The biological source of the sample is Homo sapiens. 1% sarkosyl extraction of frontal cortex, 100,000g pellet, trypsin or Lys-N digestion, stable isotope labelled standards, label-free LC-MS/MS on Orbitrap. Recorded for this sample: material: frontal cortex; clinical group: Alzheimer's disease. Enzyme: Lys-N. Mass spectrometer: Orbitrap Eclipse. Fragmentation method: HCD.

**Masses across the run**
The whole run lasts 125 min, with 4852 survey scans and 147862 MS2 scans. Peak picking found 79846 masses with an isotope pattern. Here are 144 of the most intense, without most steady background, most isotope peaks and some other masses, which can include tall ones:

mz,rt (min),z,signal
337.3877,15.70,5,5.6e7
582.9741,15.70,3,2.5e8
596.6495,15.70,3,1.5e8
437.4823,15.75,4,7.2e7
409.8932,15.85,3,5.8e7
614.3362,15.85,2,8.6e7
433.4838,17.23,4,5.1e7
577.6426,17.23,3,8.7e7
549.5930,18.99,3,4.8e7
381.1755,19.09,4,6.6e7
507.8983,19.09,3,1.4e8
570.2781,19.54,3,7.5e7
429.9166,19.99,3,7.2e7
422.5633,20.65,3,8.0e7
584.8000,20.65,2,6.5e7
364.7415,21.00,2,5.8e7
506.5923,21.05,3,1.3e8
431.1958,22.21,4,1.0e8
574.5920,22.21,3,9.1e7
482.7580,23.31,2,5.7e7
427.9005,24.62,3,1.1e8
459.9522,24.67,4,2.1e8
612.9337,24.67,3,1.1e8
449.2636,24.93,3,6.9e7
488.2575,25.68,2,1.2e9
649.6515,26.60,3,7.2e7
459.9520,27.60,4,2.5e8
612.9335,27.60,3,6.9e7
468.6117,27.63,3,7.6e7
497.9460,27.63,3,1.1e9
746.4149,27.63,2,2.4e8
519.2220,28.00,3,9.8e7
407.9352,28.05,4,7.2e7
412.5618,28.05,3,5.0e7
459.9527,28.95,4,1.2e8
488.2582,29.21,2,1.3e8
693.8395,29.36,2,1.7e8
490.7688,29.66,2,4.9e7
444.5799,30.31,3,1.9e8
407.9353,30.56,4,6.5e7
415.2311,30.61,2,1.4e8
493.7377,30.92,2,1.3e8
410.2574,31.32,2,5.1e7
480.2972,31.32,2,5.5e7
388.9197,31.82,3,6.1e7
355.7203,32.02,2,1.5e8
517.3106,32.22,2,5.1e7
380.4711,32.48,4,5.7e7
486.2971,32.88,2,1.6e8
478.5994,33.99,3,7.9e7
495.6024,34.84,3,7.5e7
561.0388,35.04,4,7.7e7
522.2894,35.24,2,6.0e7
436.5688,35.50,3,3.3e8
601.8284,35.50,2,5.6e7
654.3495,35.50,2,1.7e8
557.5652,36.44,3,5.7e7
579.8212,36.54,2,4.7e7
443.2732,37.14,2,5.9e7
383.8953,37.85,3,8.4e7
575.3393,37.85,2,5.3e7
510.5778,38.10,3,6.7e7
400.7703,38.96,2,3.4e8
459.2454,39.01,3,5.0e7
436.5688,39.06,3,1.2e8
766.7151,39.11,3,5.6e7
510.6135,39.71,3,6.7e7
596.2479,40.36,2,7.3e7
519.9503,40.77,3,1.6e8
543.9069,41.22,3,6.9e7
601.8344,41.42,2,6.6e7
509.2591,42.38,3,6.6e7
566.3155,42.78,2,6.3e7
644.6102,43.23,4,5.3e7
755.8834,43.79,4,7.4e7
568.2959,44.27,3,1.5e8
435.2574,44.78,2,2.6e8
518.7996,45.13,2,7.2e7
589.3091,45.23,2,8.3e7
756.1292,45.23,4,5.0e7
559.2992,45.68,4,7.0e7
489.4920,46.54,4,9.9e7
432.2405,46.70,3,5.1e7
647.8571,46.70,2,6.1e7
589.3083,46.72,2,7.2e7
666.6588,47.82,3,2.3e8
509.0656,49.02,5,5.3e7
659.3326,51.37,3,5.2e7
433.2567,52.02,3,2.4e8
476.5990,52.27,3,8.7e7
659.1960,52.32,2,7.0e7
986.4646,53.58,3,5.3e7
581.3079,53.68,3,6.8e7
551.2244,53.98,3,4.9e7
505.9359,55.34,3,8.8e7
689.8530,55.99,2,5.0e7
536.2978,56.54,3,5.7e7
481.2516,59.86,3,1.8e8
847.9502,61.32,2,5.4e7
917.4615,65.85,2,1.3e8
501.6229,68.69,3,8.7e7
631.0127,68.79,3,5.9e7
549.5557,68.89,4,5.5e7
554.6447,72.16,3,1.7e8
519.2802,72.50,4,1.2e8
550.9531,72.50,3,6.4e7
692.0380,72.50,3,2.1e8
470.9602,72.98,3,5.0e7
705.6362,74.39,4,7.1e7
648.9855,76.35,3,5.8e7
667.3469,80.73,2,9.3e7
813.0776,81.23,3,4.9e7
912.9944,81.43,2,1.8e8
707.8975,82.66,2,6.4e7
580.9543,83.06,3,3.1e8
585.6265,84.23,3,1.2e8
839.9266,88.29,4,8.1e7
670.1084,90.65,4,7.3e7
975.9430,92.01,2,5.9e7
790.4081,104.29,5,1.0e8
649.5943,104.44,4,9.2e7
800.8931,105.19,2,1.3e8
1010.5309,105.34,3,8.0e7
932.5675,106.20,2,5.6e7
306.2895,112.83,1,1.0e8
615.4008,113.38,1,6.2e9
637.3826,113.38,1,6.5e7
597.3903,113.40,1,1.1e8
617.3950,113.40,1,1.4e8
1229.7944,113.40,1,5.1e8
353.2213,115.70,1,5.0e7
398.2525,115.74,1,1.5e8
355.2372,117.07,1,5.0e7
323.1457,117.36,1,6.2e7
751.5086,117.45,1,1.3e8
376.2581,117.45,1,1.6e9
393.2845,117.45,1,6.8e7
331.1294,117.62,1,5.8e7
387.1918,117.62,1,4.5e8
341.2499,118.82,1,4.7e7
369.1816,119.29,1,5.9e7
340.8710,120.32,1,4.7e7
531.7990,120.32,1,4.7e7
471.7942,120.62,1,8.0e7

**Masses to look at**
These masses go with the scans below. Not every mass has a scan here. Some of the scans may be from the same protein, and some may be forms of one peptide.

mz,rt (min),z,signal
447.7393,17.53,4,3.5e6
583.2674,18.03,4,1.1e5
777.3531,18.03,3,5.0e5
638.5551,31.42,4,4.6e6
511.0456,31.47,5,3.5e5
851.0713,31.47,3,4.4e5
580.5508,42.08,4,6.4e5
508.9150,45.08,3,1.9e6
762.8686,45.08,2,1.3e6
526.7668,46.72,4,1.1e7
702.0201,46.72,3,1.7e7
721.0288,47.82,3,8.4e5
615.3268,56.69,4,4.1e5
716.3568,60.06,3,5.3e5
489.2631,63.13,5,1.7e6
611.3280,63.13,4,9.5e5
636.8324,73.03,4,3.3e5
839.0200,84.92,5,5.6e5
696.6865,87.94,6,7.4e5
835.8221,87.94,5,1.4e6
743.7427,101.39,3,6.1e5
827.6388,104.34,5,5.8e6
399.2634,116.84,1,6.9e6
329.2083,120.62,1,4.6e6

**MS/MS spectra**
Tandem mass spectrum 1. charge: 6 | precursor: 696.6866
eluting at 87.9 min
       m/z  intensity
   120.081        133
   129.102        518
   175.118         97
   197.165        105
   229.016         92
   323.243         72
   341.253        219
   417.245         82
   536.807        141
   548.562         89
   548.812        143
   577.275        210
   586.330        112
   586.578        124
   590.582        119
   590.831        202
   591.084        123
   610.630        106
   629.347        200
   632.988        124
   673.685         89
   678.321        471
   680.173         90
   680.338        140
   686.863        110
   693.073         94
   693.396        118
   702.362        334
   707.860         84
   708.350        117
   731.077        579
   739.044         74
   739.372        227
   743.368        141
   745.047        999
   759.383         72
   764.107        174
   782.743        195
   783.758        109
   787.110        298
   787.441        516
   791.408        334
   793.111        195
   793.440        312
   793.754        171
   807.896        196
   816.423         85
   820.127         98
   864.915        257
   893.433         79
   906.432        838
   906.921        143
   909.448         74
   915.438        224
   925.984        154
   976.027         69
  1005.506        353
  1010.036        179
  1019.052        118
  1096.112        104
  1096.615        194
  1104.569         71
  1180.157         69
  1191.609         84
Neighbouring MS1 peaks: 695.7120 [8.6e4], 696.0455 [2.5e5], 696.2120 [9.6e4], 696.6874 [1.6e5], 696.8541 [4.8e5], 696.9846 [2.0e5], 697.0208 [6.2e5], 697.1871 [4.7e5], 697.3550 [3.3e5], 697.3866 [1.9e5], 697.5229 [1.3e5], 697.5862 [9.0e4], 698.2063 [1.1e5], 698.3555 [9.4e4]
Peak labels: {"120.081": "imm(F)", "175.118": "y1+", "417.245": "y3+", "536.807": "y9++", "610.630": "b15+++", "629.347": "y11++", "686.863": "y12++", "702.362": "y18+++", "707.860": "b11++", "743.368": "b12++", "745.047": "y19+++", "782.743": "y20+++", "807.896": "b13++", "816.423": "y21+++", "864.915": "b14++", "906.432": "b15-H2O++", "906.921": "b15-NH3++", "915.438": "b15++"}
Ranking:
- KLQEEMLQREEAENTLQSFRQDVDNASLARLDLER, probability 0.90

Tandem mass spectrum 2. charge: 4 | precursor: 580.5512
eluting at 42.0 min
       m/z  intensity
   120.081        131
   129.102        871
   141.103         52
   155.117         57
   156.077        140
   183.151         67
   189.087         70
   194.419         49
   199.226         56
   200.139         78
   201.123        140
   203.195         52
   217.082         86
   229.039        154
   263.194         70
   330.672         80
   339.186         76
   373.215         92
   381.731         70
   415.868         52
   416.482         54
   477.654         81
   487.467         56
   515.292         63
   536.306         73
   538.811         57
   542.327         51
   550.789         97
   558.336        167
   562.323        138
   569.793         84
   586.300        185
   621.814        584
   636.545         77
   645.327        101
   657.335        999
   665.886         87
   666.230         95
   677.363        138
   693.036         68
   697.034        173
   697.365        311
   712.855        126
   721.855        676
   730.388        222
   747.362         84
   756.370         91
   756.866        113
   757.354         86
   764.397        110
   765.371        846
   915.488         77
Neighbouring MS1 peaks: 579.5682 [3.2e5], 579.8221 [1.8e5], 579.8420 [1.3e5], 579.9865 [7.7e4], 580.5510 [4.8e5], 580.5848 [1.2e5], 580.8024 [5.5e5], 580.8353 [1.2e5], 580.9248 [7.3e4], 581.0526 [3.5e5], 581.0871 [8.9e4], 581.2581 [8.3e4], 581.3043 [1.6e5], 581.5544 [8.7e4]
Peak labels: {"120.081": "imm(F)", "189.087": "internal SE-CO", "201.123": "internal LS", "217.082": "internal SE", "330.672": "b6-NH3++", "339.186": "b6++", "558.336": "y5+", "586.300": "y10++", "621.814": "y11++", "657.335": "y12++", "677.363": "b6+", "712.855": "y13-H2O++", "721.855": "y13++", "756.370": "y14-H2O++", "756.866": "y14-NH3++", "765.371": "y14++"}
Ranking:
- KSKFADLSEAANRNNDALRQA, probability 0.90

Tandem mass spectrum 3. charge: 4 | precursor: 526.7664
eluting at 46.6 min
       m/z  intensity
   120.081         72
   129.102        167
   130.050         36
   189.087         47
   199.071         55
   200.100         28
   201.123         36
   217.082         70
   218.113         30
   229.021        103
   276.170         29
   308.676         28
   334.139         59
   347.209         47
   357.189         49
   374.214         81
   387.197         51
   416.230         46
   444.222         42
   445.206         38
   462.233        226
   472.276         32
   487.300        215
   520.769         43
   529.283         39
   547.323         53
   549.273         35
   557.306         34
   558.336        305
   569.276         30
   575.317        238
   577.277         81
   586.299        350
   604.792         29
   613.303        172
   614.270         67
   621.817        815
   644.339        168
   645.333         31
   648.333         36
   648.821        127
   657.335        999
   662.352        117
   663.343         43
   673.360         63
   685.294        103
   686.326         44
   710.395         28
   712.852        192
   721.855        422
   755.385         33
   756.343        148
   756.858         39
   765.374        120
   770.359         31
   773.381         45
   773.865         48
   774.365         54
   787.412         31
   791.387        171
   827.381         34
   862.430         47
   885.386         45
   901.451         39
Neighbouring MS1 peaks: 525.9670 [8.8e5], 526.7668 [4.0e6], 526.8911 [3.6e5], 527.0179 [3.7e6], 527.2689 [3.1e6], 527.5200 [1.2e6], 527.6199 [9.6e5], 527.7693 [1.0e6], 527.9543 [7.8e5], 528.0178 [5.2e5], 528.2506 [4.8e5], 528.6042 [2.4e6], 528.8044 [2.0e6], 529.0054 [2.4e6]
Relative to scan 2, this peptide measures about 215.14 Da lighter. Recurring here: that scan's y5+, y10++, y11++, y12++, y13++ and y14++. Shifted by that mass: scan 2's b6+ to 462.233 (b4+ here).
Peak labels: {"120.081": "imm(F)", "189.087": "internal SE-CO", "199.071": "internal SE-H2O", "201.123": "internal LS", "217.082": "internal SE", "218.113": "y2+", "276.170": "b2+", "334.139": "internal FAD", "347.209": "b3+", "357.189": "y3-NH3+", "374.214": "y3+", "387.197": "b7-H2O++", "444.222": "b4-H2O+", "445.206": "b4-NH3+", "462.233": "b4+", "487.300": "y4+", "520.769": "y9-NH3++", "529.283": "y9++", "547.323": "a5+", "557.306": "b5-H2O+", "558.336": "y5+", "575.317": "b5+", "586.299": "y10++", "613.303": "y11-NH3++", "621.817": "y11++", "644.339": "b6-H2O+", "648.333": "y12-H2O++", "648.821": "y12-NH3++", "657.335": "y12++", "662.352": "b6+", "673.360": "y6+", "712.852": "y13-H2O++", "721.855": "y13++", "756.858": "y14-NH3++", "765.374": "y14++", "773.381": "b7-H2O+", "773.865": "b14++", "774.365": "b7-NH3+", "787.412": "y7+", "791.387": "b7+", "862.430": "b8+", "901.451": "y8+"}
Ranking:
- KFADLSEAANRNNDALRQA, probability 0.99

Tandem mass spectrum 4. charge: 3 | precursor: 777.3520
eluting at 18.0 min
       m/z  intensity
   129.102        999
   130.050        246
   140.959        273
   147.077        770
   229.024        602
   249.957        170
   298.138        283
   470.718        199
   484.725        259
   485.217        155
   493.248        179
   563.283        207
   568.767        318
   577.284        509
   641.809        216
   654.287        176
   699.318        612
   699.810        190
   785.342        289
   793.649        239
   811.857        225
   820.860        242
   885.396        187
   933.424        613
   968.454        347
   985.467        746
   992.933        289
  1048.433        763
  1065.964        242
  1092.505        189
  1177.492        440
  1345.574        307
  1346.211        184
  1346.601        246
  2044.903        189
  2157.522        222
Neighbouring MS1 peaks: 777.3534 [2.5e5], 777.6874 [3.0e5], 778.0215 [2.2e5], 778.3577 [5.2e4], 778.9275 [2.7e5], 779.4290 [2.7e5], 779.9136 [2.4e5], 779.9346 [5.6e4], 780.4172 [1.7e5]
Peak labels: {"130.050": "y1-NH3+", "147.077": "y1+", "298.138": "b3-NH3+", "484.725": "b10-NH3++", "493.248": "b10++", "568.767": "b12-NH3++", "577.284": "b12++", "641.809": "b13++", "699.318": "b14++", "785.342": "b16++", "811.857": "b17-H2O++", "820.860": "b17++", "933.424": "y9+", "968.454": "b10-NH3+", "985.467": "b10+", "992.933": "b20++", "1065.964": "y21++", "1092.505": "b22++", "1177.492": "y11+", "1345.574": "y13+"}
Ranking:
- KADAGKEGNNPAEN[+0.9840]GDAKTDQAQ, probability 0.90

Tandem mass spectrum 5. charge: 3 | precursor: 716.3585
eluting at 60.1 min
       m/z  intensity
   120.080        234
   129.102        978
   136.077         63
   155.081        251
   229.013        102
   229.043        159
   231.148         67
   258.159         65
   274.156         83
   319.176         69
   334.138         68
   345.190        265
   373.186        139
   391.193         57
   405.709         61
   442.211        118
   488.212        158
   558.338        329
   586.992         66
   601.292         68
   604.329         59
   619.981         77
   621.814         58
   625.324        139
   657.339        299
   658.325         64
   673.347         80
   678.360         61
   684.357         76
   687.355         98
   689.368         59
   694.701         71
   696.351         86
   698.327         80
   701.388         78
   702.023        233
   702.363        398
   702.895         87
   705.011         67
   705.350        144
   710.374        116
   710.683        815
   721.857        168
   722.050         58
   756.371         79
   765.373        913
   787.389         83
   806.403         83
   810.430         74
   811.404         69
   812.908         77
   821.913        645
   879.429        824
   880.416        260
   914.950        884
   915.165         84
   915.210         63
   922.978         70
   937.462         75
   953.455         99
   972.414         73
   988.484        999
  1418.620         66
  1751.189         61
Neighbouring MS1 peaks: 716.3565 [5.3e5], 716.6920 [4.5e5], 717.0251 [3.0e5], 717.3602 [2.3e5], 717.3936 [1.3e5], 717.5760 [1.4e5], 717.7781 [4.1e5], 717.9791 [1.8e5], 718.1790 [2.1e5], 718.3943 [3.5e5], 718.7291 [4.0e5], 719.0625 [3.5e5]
Against scan 3, the neutral mass is about 43.02 Da heavier. Recurring here: that scan's y5+, y11++, y12++, y13++ and y14++.
Peak labels: {"120.080": "imm(F)", "319.176": "b2+", "334.138": "internal FAD", "373.186": "b3-NH3+", "488.212": "b4-NH3+", "558.338": "y5+", "601.292": "b5-NH3+", "621.814": "y11++", "657.339": "y12++", "687.355": "b6-H2O+", "705.350": "b6+", "710.683": "precursor-NH3+++", "721.857": "y13++", "756.371": "y14-H2O++", "765.373": "y14++", "812.908": "y15-H2O++", "821.913": "y15++", "879.429": "y16++", "914.950": "y17++", "988.484": "y18++"}
Ranking:
- [+43.0058]-KFADLSEAANRNNDALRQA, probability 0.65
- K[+43.0058]FADLSEAANRNNDALRQA, probability 0.25

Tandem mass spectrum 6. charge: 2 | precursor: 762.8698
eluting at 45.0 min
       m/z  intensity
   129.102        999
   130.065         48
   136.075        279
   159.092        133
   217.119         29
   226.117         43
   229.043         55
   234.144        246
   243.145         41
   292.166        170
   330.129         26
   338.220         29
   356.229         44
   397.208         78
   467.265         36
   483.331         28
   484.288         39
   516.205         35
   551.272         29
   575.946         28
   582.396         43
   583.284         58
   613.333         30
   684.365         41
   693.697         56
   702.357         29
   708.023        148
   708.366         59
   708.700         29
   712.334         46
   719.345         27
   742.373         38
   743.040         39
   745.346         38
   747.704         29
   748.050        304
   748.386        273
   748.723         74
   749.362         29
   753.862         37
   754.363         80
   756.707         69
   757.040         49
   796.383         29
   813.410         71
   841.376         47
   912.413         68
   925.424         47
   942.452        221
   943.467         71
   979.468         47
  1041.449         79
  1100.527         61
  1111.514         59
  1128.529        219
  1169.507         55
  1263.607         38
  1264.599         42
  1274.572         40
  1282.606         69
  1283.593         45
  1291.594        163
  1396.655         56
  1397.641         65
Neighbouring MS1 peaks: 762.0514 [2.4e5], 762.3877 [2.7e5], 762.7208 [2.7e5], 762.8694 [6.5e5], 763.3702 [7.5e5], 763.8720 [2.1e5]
Peak labels: {"136.075": "imm(Y)", "159.092": "imm(W)", "217.119": "y2-NH3+", "226.117": "b2-NH3+", "234.144": "y2+", "243.145": "b2+", "292.166": "internal YK", "330.129": "internal EAE", "338.220": "b3-H2O+", "356.229": "b3+", "397.208": "y3+", "467.265": "b4-NH3+", "484.288": "b4+", "516.205": "internal AEEW", "583.284": "y4+", "613.333": "b5+", "684.365": "b6+", "712.334": "y5+", "753.862": "precursor-H2O++", "754.363": "precursor-NH3++", "796.383": "b7-NH3+", "813.410": "b7+", "841.376": "y6+", "912.413": "y7+", "925.424": "b8-NH3+", "942.452": "b8+", "1041.449": "y8+", "1111.514": "b9-NH3+", "1128.529": "b9+", "1169.507": "y9+", "1263.607": "a10+", "1264.599": "y10-H2O+", "1274.572": "b10-NH3+", "1282.606": "y10+", "1291.594": "b10+", "1396.655": "y11+"}
Ranking:
- KNLQEAEEWYKS, probability 0.99

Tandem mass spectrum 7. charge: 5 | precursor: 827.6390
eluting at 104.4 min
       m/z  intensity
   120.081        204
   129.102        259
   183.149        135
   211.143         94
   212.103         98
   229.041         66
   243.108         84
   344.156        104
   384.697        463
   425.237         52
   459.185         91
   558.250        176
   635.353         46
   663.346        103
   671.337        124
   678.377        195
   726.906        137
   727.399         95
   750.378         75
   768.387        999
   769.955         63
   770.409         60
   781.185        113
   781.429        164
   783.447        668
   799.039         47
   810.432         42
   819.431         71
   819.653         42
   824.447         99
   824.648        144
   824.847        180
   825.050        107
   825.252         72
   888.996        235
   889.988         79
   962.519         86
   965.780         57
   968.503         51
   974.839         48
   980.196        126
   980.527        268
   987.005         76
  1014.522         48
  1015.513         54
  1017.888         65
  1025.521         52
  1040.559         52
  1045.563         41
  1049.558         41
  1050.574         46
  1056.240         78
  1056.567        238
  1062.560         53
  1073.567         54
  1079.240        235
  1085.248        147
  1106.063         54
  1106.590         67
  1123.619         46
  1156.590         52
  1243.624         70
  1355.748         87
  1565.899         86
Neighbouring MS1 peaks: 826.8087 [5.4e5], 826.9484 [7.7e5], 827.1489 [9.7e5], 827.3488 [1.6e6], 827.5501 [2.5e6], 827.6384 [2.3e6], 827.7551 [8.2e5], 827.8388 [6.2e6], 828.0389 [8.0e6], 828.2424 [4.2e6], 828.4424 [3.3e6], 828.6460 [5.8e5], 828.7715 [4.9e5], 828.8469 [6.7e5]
Peak labels: {"120.081": "imm(F)", "183.149": "internal LP-CO", "211.143": "internal LP", "212.103": "internal PN", "243.108": "y2+", "344.156": "y3+", "384.697": "y7++", "425.237": "internal PLVD", "459.185": "y4+", "558.250": "y5+", "663.346": "internal PLVDTH", "671.337": "y6+", "678.377": "b12++", "726.906": "b13++", "750.378": "y7-H2O+", "768.387": "y7+", "783.447": "b14++", "888.996": "b16++", "962.519": "b17++", "968.503": "y9+", "980.196": "b26+++", "980.527": "b26+++ M+1", "1017.888": "b27+++", "1025.521": "b9-NH3+", "1040.559": "b19-H2O++", "1049.558": "b19++", "1056.240": "b28+++", "1056.567": "b28+++ M+1", "1062.560": "y19++", "1085.248": "b29+++", "1106.063": "y20++", "1355.748": "b12+", "1565.899": "b14+"}
Ranking:
- KLLEGEESRISLPLPNFSSLNLRETNLDSLPLVDTHS, probability 0.90

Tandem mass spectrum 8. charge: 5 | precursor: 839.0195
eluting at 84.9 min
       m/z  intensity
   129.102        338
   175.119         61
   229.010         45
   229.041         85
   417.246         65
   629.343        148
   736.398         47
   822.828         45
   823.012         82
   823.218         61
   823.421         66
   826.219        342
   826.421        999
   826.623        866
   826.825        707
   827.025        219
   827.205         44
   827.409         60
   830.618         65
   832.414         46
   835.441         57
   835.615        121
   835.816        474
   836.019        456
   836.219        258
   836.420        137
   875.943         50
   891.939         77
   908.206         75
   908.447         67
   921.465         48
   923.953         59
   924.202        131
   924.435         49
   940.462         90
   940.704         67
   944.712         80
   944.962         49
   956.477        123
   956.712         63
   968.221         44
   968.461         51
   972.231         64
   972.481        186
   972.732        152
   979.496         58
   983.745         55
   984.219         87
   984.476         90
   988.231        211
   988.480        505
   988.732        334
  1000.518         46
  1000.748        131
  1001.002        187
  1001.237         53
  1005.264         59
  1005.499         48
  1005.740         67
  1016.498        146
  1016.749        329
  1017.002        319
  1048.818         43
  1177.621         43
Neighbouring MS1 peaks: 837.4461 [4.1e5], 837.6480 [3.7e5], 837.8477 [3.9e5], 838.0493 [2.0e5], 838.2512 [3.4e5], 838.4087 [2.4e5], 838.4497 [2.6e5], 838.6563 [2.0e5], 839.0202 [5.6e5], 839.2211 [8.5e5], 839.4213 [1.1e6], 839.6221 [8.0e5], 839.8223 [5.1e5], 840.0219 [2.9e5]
Relative to scan 1, the neutral mass is about 15.99 Da heavier. Recurring here: scan 1's y1+, y3+ and y11++.
Peak labels: {"175.119": "y1+", "417.246": "y3+", "629.343": "y11++", "736.398": "y13++", "826.219": "precursor-CH4SO^5", "826.421": "b20+++", "835.615": "precursor-NH3^5", "835.816": "precursor-NH3^5 M+1", "836.019": "precursor-NH3^5 M+2", "836.219": "precursor-NH3^5 M+3", "940.462": "b23+++", "1000.518": "y17-H2O++", "1001.002": "y17-NH3++", "1016.498": "b8+"}
Ranking:
- KLQEEM[+15.9949]LQREEAENTLQSFRQDVDNASLARLDLER, probability 0.60
- something unlisted, probability 0.40

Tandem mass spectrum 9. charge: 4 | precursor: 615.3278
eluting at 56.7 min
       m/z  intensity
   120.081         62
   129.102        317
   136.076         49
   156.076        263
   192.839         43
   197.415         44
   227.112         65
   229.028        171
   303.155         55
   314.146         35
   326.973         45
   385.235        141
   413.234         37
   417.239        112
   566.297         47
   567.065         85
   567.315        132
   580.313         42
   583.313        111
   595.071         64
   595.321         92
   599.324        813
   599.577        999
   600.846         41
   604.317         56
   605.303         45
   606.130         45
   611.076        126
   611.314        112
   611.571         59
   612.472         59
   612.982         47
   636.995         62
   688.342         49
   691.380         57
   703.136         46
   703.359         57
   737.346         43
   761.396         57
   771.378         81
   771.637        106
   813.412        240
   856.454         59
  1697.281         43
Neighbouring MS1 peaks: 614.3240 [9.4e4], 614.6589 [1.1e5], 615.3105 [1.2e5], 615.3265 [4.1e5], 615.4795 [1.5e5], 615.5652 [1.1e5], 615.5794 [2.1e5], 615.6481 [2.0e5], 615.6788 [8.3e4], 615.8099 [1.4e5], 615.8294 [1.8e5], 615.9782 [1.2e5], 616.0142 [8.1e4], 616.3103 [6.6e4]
Peak labels: {"417.239": "y3+", "567.315": "b5-NH3+", "580.313": "b15+++", "599.324": "b10++", "611.076": "precursor-NH3++++", "688.342": "y11++", "691.380": "b12++", "703.359": "y5-NH3+", "737.346": "y12-NH3++", "813.412": "b14++"}
Ranking:
- KARVEVERDNLAEDIM[+15.9949]RLRE, probability 0.90

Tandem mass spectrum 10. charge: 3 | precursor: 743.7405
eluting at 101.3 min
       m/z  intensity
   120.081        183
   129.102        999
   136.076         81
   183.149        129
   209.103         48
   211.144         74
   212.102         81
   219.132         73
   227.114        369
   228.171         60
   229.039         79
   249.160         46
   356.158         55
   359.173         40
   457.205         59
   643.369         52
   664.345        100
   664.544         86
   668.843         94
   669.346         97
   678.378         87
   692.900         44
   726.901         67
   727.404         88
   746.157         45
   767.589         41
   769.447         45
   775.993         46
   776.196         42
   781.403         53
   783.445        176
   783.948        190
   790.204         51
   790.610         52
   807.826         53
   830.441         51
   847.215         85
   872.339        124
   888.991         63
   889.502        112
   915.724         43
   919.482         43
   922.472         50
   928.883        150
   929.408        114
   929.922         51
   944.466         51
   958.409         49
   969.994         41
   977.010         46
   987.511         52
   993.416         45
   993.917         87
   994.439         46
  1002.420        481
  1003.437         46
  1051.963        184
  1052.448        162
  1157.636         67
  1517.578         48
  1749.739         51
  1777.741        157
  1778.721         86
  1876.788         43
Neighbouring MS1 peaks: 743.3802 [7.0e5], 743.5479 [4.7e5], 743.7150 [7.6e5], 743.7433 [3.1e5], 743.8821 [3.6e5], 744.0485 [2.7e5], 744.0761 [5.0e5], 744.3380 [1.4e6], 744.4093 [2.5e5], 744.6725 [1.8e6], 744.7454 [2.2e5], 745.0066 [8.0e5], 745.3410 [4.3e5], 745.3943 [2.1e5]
Against scan 7, the neutral mass is about 1904.96 Da lighter. Recurring here: scan 7's b12++, b13++, b14++ and b16++.
Peak labels: {"120.081": "imm(F)", "219.132": "y2+", "678.378": "b12++", "726.901": "b13++", "727.404": "b13++ M+1", "781.403": "b7-H2O+", "783.445": "b14++", "783.948": "b14++ M+1", "888.991": "b16++"}
Ranking:
- KLLEGEESRISLPLPNFSSL, probability 0.90

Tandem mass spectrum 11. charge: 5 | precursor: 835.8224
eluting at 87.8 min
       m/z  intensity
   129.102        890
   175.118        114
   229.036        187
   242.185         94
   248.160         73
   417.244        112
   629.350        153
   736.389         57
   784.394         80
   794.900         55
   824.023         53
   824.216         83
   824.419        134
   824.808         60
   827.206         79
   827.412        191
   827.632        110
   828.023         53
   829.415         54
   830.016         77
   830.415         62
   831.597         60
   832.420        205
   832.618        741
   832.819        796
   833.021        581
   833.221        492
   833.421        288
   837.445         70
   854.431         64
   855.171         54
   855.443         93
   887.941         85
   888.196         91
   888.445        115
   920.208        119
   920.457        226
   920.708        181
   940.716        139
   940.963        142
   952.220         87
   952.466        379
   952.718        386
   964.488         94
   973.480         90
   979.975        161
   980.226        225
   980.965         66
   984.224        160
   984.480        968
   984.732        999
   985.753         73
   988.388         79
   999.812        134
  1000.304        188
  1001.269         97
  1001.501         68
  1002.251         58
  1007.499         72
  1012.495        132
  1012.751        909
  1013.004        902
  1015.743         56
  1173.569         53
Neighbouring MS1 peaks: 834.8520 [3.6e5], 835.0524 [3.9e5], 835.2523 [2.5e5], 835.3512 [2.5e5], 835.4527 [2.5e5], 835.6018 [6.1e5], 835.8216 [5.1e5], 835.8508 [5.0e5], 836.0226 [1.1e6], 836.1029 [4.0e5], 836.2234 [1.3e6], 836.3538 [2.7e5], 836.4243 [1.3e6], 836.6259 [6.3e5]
The same neutral mass as scan 1, at another charge and at about the same time. The peaks in common include scan 1's y1+, y3+ and y11++.
Peak labels: {"175.118": "y1+", "242.185": "b2+", "417.244": "y3+", "629.350": "y11++", "736.389": "y13++", "832.420": "precursor-NH3^5", "832.618": "precursor-NH3^5 M+1", "832.819": "precursor-NH3^5 M+2", "833.021": "precursor-NH3^5 M+3", "854.431": "y22+++", "855.443": "b7-NH3+", "973.480": "b24+++"}
Ranking:
- KLQEEMLQREEAENTLQSFRQDVDNASLARLDLER, probability 0.60
- something unlisted, probability 0.40

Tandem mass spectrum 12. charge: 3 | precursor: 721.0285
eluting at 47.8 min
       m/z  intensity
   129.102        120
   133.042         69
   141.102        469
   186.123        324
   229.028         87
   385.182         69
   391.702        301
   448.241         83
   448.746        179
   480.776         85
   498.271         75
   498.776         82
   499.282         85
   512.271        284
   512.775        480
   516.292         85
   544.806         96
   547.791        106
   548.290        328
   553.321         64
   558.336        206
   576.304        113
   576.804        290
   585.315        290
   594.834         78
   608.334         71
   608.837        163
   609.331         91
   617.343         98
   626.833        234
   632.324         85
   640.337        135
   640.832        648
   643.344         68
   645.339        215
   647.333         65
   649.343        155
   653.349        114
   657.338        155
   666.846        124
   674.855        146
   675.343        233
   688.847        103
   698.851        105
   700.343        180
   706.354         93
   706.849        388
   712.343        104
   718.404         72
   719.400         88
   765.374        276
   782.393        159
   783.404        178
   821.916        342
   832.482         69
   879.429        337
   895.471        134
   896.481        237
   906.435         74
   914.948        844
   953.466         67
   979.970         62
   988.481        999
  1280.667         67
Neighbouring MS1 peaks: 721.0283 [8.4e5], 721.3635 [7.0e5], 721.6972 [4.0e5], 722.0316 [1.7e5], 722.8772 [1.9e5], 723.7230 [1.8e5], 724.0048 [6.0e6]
Peak labels: {"186.123": "b1+", "558.336": "y5+", "657.338": "y12++", "765.374": "y14++", "821.916": "y15++", "879.429": "y16++", "906.435": "y17-NH3++", "914.948": "y17++", "979.970": "y18-NH3++", "988.481": "y18++"}
Ranking:
- [+57.0215]-KFADLSEAANRNNDALRQA, probability 0.20
- K[+57.0215]FADLSEAANRNNDALRQA, probability 0.20
- something unlisted, probability 0.60

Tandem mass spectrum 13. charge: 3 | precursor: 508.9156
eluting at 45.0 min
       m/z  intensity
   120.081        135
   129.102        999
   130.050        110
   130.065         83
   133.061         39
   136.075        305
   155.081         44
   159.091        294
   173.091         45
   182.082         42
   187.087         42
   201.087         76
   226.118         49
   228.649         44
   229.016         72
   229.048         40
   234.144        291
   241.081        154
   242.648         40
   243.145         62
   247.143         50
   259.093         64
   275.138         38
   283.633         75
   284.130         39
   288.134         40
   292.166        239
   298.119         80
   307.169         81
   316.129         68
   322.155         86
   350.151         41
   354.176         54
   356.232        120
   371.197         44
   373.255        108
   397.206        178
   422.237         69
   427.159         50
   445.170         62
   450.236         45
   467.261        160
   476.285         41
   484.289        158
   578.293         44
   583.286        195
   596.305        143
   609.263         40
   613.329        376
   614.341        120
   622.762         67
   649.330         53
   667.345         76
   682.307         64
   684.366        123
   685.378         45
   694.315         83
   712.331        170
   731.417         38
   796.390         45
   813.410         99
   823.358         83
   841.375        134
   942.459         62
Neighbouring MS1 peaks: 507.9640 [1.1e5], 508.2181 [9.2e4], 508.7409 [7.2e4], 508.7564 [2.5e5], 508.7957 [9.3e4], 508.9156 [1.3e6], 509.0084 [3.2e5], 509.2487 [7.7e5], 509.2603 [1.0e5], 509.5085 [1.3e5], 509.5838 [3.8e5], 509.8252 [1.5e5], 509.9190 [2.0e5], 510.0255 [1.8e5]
The same neutral mass as scan 6, at another charge and at about the same time. Shared peaks include that scan's b6+, b7+, b8+, y2+, y3+, y4+, y5+ and y6+.
Peak labels: {"136.075": "imm(Y)", "159.091": "imm(W)", "173.091": "internal EA-CO", "201.087": "internal EA", "226.118": "b2-NH3+", "234.144": "y2+", "241.081": "internal EE-H2O", "242.648": "b4++", "243.145": "b2+", "259.093": "internal EE", "283.633": "y4-NH3++", "288.134": "internal EW-CO", "292.166": "internal YK", "298.119": "internal EW-H2O", "307.169": "b5++", "316.129": "internal EW", "322.155": "internal WY-CO", "350.151": "internal WY", "356.232": "b3+", "397.206": "y3+", "427.159": "internal EEW-H2O", "445.170": "internal EEW", "467.261": "b4-NH3+", "484.289": "b4+", "583.286": "y4+", "596.305": "b5-NH3+", "613.329": "b5+", "667.345": "b6-NH3+", "684.366": "b6+", "694.315": "y5-H2O+", "712.331": "y5+", "796.390": "b7-NH3+", "813.410": "b7+", "823.358": "y6-H2O+", "841.375": "y6+", "942.459": "b8+"}
Ranking:
- KNLQEAEEWYKS, probability 0.99

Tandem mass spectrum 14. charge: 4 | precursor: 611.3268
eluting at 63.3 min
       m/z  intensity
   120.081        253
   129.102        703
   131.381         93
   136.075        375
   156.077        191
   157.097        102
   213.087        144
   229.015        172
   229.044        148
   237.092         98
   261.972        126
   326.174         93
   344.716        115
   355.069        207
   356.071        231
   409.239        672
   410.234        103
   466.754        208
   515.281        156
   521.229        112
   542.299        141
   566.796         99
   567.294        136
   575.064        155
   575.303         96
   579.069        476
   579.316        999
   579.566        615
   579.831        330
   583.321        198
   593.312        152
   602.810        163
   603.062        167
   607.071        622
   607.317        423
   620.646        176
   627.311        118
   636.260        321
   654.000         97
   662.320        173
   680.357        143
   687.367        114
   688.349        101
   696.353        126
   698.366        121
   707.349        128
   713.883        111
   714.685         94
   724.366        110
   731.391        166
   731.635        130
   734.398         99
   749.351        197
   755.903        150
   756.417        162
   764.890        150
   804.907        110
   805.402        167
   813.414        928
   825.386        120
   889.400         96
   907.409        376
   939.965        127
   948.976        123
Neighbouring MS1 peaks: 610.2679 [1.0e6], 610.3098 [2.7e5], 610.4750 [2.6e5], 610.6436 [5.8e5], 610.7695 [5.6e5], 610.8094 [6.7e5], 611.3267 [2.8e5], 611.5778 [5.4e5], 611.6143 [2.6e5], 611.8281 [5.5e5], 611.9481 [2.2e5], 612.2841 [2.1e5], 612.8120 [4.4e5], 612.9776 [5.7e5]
Peak labels: {"409.239": "y6++", "466.754": "y7++", "542.299": "b9++", "566.796": "y9++", "567.294": "y9++ M+1", "607.071": "precursor-NH3++++", "607.317": "precursor-NH3++++ M+1", "680.357": "y11++", "687.367": "y5-NH3+", "696.353": "y17+++", "755.903": "b13++", "804.907": "b14-NH3++", "805.402": "b14-NH3++ M+1", "813.414": "b14++"}
Ranking:
- KARVEVERDNLAEDIMRLRE, probability 0.90
Another precursor seems to contribute: KGTDIM[+15.9949]YTGTLDC[+57.0215]WR [z=3] - b5+ 515.281, y3+ 521.229, y4+ 636.260, b6+ 662.320, b7+ 825.386, y7+ 907.409

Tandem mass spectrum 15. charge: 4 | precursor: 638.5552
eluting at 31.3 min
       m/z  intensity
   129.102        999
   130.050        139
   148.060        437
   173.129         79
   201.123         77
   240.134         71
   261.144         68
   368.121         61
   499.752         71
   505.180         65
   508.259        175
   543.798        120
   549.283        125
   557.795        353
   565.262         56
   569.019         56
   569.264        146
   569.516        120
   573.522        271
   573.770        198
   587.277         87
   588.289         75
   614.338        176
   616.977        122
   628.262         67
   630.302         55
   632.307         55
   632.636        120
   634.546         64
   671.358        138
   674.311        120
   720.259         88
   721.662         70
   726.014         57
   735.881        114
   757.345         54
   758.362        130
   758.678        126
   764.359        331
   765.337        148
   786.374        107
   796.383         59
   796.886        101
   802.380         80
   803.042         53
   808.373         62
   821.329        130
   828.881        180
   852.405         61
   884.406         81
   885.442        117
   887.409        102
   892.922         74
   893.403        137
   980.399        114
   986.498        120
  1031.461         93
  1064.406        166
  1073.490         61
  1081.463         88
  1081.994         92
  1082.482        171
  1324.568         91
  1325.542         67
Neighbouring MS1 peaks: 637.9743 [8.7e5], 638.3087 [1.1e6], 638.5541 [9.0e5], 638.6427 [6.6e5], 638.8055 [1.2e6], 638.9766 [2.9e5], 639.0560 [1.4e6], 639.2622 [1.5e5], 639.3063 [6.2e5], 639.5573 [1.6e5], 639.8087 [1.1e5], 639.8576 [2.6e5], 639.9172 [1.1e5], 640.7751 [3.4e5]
Peak labels: {"130.050": "y1-H2O+", "148.060": "y1+", "261.144": "y2+", "368.121": "internal HDD", "499.752": "b9-NH3++", "505.180": "internal HHDD", "508.259": "b9++", "549.283": "b10-NH3++", "557.795": "b10++", "614.338": "b11++", "628.262": "y5+", "671.358": "b12++", "726.014": "b19+++", "735.881": "b13++", "764.359": "b20+++", "808.373": "y21+++", "885.442": "b16-NH3++", "980.399": "y8+", "1081.463": "y9+"}
Ranking:
- KTVETRDGQVINETSQHHDDLE, probability 0.99

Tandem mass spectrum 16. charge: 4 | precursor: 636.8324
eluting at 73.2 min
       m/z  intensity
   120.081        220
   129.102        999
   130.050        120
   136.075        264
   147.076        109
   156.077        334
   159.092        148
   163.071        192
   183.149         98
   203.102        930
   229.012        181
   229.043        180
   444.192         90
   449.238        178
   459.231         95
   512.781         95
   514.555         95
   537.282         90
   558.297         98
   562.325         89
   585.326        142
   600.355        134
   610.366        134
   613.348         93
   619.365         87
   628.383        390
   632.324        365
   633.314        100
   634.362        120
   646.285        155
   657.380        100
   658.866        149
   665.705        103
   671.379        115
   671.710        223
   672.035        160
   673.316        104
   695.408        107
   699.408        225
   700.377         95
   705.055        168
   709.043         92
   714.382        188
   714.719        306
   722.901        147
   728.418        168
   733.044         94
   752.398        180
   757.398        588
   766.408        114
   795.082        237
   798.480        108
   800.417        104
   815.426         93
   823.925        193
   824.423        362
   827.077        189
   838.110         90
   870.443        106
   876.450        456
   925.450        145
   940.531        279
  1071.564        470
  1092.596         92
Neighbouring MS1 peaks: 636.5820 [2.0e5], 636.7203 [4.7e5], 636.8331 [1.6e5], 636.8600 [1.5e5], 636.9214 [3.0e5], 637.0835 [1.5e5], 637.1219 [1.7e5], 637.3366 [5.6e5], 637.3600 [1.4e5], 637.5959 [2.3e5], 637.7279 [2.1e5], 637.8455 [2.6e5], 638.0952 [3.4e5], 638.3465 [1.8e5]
Peak labels: {"120.081": "imm(F)", "159.092": "imm(W)", "449.238": "y9++", "512.781": "b8-NH3++", "585.326": "b9++", "632.324": "y6+", "658.866": "b10++", "699.408": "b5-H2O+", "714.382": "b11-NH3++", "722.901": "b11++", "757.398": "b12-H2O++", "766.408": "b12++", "800.417": "y8+", "815.426": "b13-NH3++", "823.925": "b13++", "824.423": "b13++ M+1"}
Ranking:
- KVWFRIPNQFQSDPPAPSDKSV picked at isotope +1, probability 0.90

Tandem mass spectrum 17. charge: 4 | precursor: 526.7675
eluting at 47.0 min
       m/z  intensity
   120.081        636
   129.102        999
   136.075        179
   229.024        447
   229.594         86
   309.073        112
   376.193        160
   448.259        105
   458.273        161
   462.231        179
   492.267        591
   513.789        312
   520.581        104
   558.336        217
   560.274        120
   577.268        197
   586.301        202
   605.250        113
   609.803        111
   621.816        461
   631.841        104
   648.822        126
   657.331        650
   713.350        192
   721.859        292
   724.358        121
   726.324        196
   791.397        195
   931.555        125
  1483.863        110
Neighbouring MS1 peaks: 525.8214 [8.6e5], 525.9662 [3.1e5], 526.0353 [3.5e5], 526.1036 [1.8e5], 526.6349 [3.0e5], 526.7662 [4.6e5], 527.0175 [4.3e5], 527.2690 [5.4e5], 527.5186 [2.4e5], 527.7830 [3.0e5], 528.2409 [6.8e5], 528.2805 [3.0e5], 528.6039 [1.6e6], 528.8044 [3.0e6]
The same precursor as scan 3 and at about the same time. Recurring here: scan 3's b4+, b7+, y5+, y10++, y11++, y12++ and y13++.
Peak labels: {"120.081": "imm(F)", "462.231": "b4+", "558.336": "y5+", "586.301": "y10++", "621.816": "y11++", "648.822": "y12-NH3++", "657.331": "y12++", "713.350": "y13-NH3++", "721.859": "y13++", "791.397": "b7+"}
Ranking:
- KFADLSEAANRNNDALRQA, probability 0.90

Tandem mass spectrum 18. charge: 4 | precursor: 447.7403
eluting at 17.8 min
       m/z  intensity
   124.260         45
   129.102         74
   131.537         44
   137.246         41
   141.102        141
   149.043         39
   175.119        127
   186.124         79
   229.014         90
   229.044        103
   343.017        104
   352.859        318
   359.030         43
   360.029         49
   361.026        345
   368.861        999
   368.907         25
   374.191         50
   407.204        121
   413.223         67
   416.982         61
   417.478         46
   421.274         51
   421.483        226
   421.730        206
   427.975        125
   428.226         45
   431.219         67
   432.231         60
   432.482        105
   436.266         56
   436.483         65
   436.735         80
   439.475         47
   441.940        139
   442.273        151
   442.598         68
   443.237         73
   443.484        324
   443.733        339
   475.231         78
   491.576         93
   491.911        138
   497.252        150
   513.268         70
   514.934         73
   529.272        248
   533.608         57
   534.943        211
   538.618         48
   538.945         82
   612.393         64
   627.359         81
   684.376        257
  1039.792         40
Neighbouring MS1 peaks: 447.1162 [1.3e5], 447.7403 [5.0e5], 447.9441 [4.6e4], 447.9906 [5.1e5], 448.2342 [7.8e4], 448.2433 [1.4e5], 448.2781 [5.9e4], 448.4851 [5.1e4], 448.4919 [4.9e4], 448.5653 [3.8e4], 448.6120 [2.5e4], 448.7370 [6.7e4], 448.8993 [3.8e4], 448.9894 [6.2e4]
Peak labels: -
Ranking: unassigned

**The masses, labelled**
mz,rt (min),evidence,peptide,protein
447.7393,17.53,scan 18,unknown,-
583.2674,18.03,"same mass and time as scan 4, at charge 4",KADAGKEGNNPAEN[+0.9840]GDAKTDQAQ,HMGN2
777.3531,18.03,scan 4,KADAGKEGNNPAEN[+0.9840]GDAKTDQAQ,HMGN2
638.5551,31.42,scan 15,KTVETRDGQVINETSQHHDDLE,VIM
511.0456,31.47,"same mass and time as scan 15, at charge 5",KTVETRDGQVINETSQHHDDLE,VIM
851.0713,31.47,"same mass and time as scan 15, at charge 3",KTVETRDGQVINETSQHHDDLE,VIM
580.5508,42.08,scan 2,KSKFADLSEAANRNNDALRQA,VIM
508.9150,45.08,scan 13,KNLQEAEEWYKS,VIM (or a close relative)
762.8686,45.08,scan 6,KNLQEAEEWYKS,VIM (or a close relative)
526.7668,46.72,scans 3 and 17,KFADLSEAANRNNDALRQA,VIM
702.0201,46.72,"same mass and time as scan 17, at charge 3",KFADLSEAANRNNDALRQA,VIM
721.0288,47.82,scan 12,[+57.0215]-KFADLSEAANRNNDALRQA (only a guess),"VIM, if the peptide is right"
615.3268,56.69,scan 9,KARVEVERDNLAEDIM[+15.9949]RLRE,VIM
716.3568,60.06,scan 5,[+43.0058]-KFADLSEAANRNNDALRQA (site uncertain),VIM
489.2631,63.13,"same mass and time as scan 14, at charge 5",KARVEVERDNLAEDIMRLRE,VIM
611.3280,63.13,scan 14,KARVEVERDNLAEDIMRLRE,VIM
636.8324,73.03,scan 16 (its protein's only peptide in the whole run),KVWFRIPNQFQSDPPAPSDKSV picked at isotope +1,HEBP1 (rests on one peptide)
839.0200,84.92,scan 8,KLQEEM[+15.9949]LQREEAENTLQSFRQDVDNASLARLDLER (uncertain),"VIM, if the peptide is right"
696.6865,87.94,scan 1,KLQEEMLQREEAENTLQSFRQDVDNASLARLDLER,VIM
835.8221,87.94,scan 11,KLQEEMLQREEAENTLQSFRQDVDNASLARLDLER (uncertain),"VIM, if the peptide is right"
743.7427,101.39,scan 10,KLLEGEESRISLPLPNFSSL,VIM
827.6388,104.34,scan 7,KLLEGEESRISLPLPNFSSLNLRETNLDSLPLVDTHS,VIM
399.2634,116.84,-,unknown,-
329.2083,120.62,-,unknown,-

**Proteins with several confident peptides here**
- Scans 1, 2, 3, 5, 6, 7, 9, 10, 13, 14, 15 and 17: 8 peptides of Vimentin (VIM, P08670). These scans cover residues 168-222, 282-312, 402-438 and 445-466 of its 466 residues. 1 of the peptides could also come from a close relative. Scans 8, 11 and 12 may belong here too.